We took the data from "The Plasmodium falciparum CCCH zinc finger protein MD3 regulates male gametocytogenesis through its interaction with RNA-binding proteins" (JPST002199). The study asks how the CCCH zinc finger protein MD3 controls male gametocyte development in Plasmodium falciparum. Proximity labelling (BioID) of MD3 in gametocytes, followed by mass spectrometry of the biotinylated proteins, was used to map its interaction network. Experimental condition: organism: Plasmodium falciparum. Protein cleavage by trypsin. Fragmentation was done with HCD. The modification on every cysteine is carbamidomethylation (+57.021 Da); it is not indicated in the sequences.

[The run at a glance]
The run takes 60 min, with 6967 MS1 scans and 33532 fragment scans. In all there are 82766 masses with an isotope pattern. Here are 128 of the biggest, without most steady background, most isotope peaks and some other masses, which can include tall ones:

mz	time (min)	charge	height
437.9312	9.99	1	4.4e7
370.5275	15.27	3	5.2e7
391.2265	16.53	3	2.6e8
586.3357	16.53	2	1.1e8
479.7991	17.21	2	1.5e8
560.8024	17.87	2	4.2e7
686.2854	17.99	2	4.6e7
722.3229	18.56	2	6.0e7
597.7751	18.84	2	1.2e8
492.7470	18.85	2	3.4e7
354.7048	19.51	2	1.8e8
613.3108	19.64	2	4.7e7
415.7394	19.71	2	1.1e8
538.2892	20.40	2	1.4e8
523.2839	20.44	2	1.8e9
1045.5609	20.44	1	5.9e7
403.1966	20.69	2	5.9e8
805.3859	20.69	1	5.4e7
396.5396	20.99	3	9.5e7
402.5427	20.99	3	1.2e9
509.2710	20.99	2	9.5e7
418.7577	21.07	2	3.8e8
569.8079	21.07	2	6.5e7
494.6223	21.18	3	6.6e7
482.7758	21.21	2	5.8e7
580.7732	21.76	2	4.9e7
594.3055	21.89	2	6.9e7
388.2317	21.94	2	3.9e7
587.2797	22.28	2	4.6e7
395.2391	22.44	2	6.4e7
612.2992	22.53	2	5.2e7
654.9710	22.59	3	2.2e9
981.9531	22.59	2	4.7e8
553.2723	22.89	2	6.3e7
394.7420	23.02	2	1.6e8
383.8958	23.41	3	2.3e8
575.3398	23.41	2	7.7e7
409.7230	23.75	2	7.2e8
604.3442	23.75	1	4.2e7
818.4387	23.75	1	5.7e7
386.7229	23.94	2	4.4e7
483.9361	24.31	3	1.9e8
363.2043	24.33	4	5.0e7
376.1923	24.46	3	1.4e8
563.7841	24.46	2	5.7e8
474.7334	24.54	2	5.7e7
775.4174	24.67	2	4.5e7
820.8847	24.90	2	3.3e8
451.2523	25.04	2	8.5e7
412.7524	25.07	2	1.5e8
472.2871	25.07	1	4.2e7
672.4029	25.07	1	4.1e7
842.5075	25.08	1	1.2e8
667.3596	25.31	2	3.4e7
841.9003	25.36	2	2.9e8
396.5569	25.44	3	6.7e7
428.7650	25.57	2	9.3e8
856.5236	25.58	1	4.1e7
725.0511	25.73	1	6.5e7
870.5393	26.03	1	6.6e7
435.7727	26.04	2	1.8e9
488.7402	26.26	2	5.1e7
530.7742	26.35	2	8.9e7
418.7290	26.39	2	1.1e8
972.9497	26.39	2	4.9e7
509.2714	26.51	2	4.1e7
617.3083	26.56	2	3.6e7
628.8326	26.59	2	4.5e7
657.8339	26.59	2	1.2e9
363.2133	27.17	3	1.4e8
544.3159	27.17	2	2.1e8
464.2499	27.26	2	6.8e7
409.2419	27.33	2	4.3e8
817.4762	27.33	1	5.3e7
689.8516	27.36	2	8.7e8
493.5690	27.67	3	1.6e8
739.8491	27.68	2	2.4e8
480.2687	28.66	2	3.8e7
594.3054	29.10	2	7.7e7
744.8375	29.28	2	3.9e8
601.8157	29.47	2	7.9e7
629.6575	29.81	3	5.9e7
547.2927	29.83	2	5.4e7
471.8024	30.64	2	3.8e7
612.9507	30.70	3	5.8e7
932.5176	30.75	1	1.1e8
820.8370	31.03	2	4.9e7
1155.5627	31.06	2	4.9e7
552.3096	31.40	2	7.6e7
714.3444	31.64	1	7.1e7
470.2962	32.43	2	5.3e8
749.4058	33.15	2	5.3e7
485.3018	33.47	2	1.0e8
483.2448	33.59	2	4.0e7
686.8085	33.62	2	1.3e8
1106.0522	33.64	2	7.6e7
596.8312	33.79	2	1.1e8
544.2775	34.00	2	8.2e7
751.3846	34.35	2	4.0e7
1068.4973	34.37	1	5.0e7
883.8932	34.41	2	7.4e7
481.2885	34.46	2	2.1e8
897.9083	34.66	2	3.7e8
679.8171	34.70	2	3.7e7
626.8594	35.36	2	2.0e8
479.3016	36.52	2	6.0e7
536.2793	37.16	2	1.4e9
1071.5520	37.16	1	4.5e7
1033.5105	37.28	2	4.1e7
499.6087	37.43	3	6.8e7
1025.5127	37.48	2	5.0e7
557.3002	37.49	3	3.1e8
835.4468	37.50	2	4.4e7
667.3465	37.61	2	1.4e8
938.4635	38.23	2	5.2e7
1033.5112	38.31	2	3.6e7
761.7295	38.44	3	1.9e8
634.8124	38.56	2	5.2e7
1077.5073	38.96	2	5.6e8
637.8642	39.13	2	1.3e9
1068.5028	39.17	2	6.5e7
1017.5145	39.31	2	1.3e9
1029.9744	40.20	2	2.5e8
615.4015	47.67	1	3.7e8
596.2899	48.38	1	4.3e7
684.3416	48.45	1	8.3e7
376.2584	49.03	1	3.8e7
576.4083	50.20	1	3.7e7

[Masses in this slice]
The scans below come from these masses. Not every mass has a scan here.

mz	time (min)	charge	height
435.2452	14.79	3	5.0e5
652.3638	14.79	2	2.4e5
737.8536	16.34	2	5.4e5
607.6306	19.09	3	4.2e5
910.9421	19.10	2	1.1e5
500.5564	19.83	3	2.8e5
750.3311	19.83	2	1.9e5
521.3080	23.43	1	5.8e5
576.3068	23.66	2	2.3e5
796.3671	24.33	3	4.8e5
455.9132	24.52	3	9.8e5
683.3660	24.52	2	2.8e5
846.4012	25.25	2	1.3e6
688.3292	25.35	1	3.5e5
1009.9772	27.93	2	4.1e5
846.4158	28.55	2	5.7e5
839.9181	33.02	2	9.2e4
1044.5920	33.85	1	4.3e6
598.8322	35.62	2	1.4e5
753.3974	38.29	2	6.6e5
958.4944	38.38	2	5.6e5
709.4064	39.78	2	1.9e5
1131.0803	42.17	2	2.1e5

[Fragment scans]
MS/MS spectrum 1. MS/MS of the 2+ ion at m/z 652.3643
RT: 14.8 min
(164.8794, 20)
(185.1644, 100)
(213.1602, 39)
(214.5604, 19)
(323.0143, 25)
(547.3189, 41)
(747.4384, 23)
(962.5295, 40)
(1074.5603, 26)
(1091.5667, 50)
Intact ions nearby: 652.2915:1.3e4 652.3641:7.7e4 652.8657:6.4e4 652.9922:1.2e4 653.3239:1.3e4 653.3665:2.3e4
Explained peaks: {"185.1644": "a2", "213.1602": "b2", "547.3189": "y5", "747.4384": "y7", "962.5295": "y9", "1091.5667": "y10"}
Match: VIENTTVGTNKK - fairly confident

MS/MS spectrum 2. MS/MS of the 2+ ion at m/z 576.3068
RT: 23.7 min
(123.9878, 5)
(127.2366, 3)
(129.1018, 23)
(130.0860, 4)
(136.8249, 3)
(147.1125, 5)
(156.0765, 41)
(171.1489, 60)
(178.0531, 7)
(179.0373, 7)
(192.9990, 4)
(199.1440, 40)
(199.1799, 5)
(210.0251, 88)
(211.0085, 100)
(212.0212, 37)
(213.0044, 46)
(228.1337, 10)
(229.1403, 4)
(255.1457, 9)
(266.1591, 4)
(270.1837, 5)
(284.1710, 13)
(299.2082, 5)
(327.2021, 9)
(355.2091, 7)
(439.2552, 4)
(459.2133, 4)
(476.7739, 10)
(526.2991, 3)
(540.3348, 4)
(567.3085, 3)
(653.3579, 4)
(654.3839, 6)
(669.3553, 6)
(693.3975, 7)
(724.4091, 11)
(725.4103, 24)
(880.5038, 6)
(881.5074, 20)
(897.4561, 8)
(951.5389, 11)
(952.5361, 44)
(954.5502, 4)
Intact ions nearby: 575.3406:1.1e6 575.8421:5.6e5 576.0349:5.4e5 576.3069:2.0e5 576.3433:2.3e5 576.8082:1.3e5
Explained peaks: {"156.0765": "y1", "255.1457": "y2", "459.2133": "b5", "567.3085": "p-H2O(2+)", "669.3553": "b7", "693.3975": "y6", "897.4561": "b9"}
Match: KGSGEPLIDVH - tentative

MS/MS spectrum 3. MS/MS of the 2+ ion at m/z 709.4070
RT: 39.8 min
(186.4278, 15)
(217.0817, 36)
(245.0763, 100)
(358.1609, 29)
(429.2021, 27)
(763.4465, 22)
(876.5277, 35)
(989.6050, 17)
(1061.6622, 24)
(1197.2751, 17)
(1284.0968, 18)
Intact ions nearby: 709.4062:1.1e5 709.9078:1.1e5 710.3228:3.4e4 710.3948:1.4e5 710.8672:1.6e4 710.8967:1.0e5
Explained peaks: {"217.0817": "a2", "245.0763": "b2", "358.1609": "b3", "429.2021": "b4", "763.4465": "y6", "876.5277": "y7", "989.6050": "y8"}
Match: DEIAILFNNLKK - fairly confident

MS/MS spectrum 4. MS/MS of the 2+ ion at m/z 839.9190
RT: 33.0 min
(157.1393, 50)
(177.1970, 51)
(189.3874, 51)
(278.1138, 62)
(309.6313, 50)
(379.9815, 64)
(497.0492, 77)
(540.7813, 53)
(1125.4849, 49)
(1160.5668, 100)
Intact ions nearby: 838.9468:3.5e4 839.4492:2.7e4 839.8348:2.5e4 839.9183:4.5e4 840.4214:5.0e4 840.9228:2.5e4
Explained peaks: {"278.1138": "b2", "1160.5668": "y10"}
Match: YNQIDILNEDNLSK - tentative

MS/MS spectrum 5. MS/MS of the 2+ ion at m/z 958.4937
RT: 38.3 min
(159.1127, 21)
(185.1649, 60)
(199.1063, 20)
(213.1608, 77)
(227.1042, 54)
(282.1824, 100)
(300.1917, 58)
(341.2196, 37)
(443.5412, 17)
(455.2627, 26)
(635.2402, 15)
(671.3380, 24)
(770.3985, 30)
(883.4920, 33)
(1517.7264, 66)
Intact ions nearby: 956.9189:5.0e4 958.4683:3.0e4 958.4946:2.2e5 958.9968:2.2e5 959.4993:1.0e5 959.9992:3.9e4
Explained peaks: {"185.1649": "a2", "199.1063": "internal-PE-CO", "213.1608": "b2", "227.1042": "internal-PE", "282.1824": "b3-H2O", "300.1917": "b3", "341.2196": "y3", "455.2627": "y4", "671.3380": "y6", "883.4920": "y8", "1517.7264": "y13"}
Match: LVSVPEMNYLVTDNPPK - confident

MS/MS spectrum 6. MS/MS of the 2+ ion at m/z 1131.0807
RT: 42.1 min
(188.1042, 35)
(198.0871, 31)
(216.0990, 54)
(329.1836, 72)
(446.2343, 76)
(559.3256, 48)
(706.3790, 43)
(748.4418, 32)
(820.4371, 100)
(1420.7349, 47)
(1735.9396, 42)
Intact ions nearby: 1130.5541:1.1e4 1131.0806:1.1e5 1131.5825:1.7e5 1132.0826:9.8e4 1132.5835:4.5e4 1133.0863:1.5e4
Explained peaks: {"188.1042": "a2", "198.0871": "b2-H2O", "216.0990": "b2", "329.1836": "b3", "446.2343": "y4", "559.3256": "y5", "706.3790": "y6", "820.4371": "y7"}
Match: NTLAQSGGLGSNDLINFLNQGK - fairly confident

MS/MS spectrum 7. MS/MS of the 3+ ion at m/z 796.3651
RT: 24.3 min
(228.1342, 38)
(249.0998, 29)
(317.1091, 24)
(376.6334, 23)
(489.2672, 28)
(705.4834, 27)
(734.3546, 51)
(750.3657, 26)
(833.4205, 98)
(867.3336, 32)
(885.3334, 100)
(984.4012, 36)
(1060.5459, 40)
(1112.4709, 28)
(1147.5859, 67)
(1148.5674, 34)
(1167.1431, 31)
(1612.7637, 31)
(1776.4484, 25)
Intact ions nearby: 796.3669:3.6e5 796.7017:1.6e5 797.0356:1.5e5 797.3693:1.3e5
Explained peaks: {"228.1342": "internal-VQ", "249.0998": "b2-H2O", "317.1091": "internal-NSD", "489.2672": "y4", "734.3546": "y6", "833.4205": "y7", "867.3336": "b8-H2O", "885.3334": "b8", "984.4012": "b9", "1060.5459": "y10", "1112.4709": "b10", "1147.5859": "y11"}
Match: EHTSNSDNVQQSGGIVNMNVEK - fairly confident

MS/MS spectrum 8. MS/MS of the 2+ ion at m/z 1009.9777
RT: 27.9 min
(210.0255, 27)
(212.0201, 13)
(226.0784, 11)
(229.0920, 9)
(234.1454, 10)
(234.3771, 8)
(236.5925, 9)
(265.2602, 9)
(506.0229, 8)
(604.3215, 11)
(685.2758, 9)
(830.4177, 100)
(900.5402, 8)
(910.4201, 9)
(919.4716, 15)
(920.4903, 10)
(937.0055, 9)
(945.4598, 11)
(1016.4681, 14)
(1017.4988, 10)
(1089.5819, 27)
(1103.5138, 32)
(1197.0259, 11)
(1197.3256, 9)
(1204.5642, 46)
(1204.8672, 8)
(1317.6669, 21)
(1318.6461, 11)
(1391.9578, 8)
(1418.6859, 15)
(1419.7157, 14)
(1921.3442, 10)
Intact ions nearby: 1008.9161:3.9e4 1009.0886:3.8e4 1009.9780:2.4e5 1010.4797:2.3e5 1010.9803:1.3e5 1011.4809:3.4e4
Explained peaks: {"604.3215": "y5", "685.2758": "b7-NH3", "830.4177": "y7", "945.4598": "y8", "1016.4681": "y9", "1103.5138": "y10", "1204.5642": "y11", "1317.6669": "y12", "1418.6859": "y13"}
Match: AASNQETLTSADPEGQIMR - fairly confident

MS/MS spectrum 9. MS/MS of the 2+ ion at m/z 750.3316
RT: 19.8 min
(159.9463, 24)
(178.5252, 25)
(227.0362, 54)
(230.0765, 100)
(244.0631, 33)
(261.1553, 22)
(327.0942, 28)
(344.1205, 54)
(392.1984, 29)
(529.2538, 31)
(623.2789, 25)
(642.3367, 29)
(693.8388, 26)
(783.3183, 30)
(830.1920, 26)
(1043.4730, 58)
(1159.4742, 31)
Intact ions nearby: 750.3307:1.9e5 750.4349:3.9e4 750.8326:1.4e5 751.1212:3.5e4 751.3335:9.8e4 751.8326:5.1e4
Explained peaks: {"230.0765": "b2", "261.1553": "y2", "327.0942": "b3-NH3", "344.1205": "b3", "392.1984": "y3", "529.2538": "y4", "642.3367": "y5"}
Match: DNNLNDGDIHMNK - confident

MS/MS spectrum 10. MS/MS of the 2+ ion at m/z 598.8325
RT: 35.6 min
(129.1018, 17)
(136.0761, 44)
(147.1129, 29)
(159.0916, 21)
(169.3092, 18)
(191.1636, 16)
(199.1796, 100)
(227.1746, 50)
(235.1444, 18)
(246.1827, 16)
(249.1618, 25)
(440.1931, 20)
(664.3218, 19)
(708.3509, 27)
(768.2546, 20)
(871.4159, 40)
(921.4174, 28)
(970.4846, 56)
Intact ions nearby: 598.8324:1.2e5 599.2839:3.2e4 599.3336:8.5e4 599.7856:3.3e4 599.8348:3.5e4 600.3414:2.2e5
Explained peaks: {"129.1018": "y1-H2O", "136.0761": "imm(Y)", "147.1129": "y1", "199.1796": "a2", "227.1746": "b2", "246.1827": "y2", "708.3509": "y6", "871.4159": "y7", "970.4846": "y8"}
Match: IIVYFADEVK - confident

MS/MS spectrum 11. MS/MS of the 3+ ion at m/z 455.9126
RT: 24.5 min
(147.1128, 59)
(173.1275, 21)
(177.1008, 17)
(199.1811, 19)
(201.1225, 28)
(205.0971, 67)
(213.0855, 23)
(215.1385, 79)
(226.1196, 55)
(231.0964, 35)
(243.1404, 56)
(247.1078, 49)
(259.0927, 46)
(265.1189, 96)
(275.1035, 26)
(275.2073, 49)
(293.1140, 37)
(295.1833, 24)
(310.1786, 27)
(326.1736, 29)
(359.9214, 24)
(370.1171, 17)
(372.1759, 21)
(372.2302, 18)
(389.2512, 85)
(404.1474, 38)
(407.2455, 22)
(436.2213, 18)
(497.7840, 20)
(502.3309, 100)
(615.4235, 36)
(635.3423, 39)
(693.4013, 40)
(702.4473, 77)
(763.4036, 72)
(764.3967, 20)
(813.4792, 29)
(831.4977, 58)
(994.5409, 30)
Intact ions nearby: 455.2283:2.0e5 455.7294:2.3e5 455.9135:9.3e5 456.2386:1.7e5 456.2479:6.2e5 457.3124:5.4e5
Explained peaks: {"147.1128": "y1", "173.1275": "internal-SI-CO", "201.1225": "internal-SI", "215.1385": "a2", "231.0964": "internal-EE-CO", "259.0927": "internal-EE", "265.1189": "internal-EY-CO", "275.1035": "internal-EY-H2O", "275.2073": "y2", "293.1140": "internal-EY", "372.1759": "b3", "372.2302": "y3-NH3", "389.2512": "y3", "407.2455": "y7-H2O(2+)", "497.7840": "y8(2+)", "502.3309": "y4", "615.4235": "y5", "702.4473": "y6", "813.4792": "y7-H2O", "831.4977": "y7", "994.5409": "y8"}
Match: IEEYESIINKK - confident

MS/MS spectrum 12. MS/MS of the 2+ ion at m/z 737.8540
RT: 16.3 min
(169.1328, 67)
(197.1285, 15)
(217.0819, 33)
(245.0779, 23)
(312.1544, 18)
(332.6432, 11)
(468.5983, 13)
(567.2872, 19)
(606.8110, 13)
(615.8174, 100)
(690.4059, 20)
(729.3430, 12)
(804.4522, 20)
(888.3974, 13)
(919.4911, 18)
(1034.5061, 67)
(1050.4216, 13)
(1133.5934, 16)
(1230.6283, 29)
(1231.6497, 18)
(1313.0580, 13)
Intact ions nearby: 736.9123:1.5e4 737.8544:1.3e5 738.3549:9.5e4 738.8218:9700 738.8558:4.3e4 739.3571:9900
Explained peaks: {"169.1328": "internal-PV-CO", "197.1285": "internal-PV", "217.0819": "a2", "245.0779": "b2", "312.1544": "internal-PVD", "567.2872": "y10(2+)", "606.8110": "y11-H2O(2+)", "615.8174": "y11(2+)", "690.4059": "y6", "729.3430": "p-NH3(2+)", "804.4522": "y7", "919.4911": "y8", "1034.5061": "y9", "1133.5934": "y10", "1230.6283": "y11"}
Match: DEPVDDNTSNKLK - confident

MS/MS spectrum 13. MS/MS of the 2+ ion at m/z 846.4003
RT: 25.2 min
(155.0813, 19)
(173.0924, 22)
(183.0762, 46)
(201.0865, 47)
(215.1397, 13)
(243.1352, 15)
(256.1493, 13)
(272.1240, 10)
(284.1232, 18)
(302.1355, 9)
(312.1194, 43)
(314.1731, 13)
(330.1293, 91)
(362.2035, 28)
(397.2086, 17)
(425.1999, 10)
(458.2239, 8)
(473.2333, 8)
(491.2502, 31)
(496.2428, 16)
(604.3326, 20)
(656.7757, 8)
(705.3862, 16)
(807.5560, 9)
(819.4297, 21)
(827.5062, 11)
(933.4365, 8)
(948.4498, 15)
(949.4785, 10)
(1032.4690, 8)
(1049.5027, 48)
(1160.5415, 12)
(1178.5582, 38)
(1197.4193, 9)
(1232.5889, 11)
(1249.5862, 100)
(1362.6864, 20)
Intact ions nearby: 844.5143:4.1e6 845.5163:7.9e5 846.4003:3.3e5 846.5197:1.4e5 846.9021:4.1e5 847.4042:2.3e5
Explained peaks: {"173.0924": "a2", "183.0762": "b2-H2O", "201.0865": "b2", "215.1397": "internal-TL", "243.1352": "internal-EI", "302.1355": "a3", "312.1194": "b3-H2O", "314.1731": "internal-AEI", "330.1293": "b3", "362.2035": "y3", "425.1999": "b4-H2O", "458.2239": "internal-ENTL", "473.2333": "y4-H2O", "491.2502": "y4", "496.2428": "b5-H2O", "604.3326": "y5", "705.3862": "y6", "819.4297": "y7", "948.4498": "y8", "1032.4690": "y9-NH3", "1049.5027": "y9", "1160.5415": "y10-H2O", "1178.5582": "y10", "1249.5862": "y11", "1362.6864": "y12"}
Match: EAEIAETENTLENTK - confident

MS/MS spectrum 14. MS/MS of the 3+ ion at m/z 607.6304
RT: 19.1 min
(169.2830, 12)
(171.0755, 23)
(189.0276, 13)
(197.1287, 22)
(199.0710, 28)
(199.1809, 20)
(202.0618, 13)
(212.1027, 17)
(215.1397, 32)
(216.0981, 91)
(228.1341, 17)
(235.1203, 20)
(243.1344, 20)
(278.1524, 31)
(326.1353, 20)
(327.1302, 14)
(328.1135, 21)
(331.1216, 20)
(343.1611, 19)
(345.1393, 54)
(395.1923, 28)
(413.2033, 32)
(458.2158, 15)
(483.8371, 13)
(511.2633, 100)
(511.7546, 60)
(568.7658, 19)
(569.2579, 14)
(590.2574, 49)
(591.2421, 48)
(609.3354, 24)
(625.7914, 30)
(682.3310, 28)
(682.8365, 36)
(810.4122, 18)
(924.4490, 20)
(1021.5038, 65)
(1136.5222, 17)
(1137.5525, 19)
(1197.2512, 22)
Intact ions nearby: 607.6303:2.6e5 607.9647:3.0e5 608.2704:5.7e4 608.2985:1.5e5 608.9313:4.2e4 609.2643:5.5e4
Explained peaks: {"199.0710": "b2-NH3", "212.1027": "internal-PN", "215.1397": "internal-EI-CO", "216.0981": "b2", "228.1341": "internal-IN", "243.1344": "internal-EI", "327.1302": "b3-H2O", "328.1135": "b3-NH3", "343.1611": "internal-IND", "345.1393": "b3", "458.2158": "b4", "511.2633": "y9(2+)", "568.7658": "y10(2+)", "609.3354": "y5", "625.7914": "y11(2+)", "682.3310": "y12(2+)", "682.8365": "y12(2+) M+1", "810.4122": "y7", "924.4490": "y8", "1021.5038": "y9", "1136.5222": "y10"}
Match: TNEIINDPNNSYNKGK - confident

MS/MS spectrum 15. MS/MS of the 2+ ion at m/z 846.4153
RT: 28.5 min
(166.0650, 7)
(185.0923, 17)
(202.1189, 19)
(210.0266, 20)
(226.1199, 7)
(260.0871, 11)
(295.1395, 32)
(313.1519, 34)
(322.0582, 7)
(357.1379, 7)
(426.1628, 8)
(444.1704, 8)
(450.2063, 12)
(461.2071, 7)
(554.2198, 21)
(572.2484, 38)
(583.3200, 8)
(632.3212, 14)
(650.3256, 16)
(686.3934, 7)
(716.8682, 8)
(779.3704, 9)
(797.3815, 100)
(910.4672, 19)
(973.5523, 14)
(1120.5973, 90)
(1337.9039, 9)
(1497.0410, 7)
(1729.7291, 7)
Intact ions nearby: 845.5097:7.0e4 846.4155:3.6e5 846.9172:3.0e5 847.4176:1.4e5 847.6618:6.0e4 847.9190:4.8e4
Explained peaks: {"185.0923": "internal-PS", "226.1199": "internal-QP", "260.0871": "b3", "295.1395": "internal-PSQ-H2O", "313.1519": "internal-PSQ", "357.1379": "b4", "426.1628": "b5-H2O", "444.1704": "b5", "450.2063": "internal-PQHS", "554.2198": "b6-H2O", "650.3256": "internal-PQHSSL", "686.3934": "internal-PLLPQH", "716.8682": "y13(2+)", "779.3704": "y7-H2O", "797.3815": "y7", "910.4672": "y8", "1120.5973": "y10"}
Match: SGDPSQPLLPQHSSLE - fairly confident

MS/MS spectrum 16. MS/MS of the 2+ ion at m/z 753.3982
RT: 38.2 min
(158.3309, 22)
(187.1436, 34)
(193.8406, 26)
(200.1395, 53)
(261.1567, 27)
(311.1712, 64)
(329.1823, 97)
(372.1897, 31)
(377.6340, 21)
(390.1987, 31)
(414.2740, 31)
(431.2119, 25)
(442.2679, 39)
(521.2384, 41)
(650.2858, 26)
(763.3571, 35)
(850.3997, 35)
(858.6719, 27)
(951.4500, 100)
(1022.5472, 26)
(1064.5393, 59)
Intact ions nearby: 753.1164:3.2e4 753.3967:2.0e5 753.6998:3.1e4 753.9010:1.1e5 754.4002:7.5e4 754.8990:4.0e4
Explained peaks: {"187.1436": "a2", "261.1567": "y2", "311.1712": "b3-H2O", "329.1823": "b3", "372.1897": "y3-H2O", "390.1987": "y3", "414.2740": "a4", "431.2119": "internal-TSIE", "442.2679": "b4", "521.2384": "y4", "650.2858": "y5", "763.3571": "y6", "850.3997": "y7", "951.4500": "y8", "1064.5393": "y9"}
Match: ITNLLTSIEMENK - confident

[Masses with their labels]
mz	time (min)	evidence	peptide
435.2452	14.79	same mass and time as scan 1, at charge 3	VIENTTVGTNKK
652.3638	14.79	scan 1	VIENTTVGTNKK
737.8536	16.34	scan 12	DEPVDDNTSNKLK
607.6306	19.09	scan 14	TNEIINDPNNSYNKGK
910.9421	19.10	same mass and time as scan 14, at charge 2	TNEIINDPNNSYNKGK
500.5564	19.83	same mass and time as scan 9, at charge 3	DNNLNDGDIHMNK
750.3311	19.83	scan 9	DNNLNDGDIHMNK
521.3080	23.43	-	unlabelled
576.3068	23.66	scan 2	KGSGEPLIDVH (uncertain)
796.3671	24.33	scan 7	EHTSNSDNVQQSGGIVNMNVEK
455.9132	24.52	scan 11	IEEYESIINKK
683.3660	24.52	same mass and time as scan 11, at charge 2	IEEYESIINKK
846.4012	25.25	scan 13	EAEIAETENTLENTK
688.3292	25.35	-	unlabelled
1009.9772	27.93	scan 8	AASNQETLTSADPEGQIMR
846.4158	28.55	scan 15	SGDPSQPLLPQHSSLE
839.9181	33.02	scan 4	YNQIDILNEDNLSK (only a guess)
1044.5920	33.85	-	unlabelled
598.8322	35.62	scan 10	IIVYFADEVK
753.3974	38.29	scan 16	ITNLLTSIEMENK
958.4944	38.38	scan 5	LVSVPEMNYLVTDNPPK
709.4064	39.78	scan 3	DEIAILFNNLKK
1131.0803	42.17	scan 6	NTLAQSGGLGSNDLINFLNQGK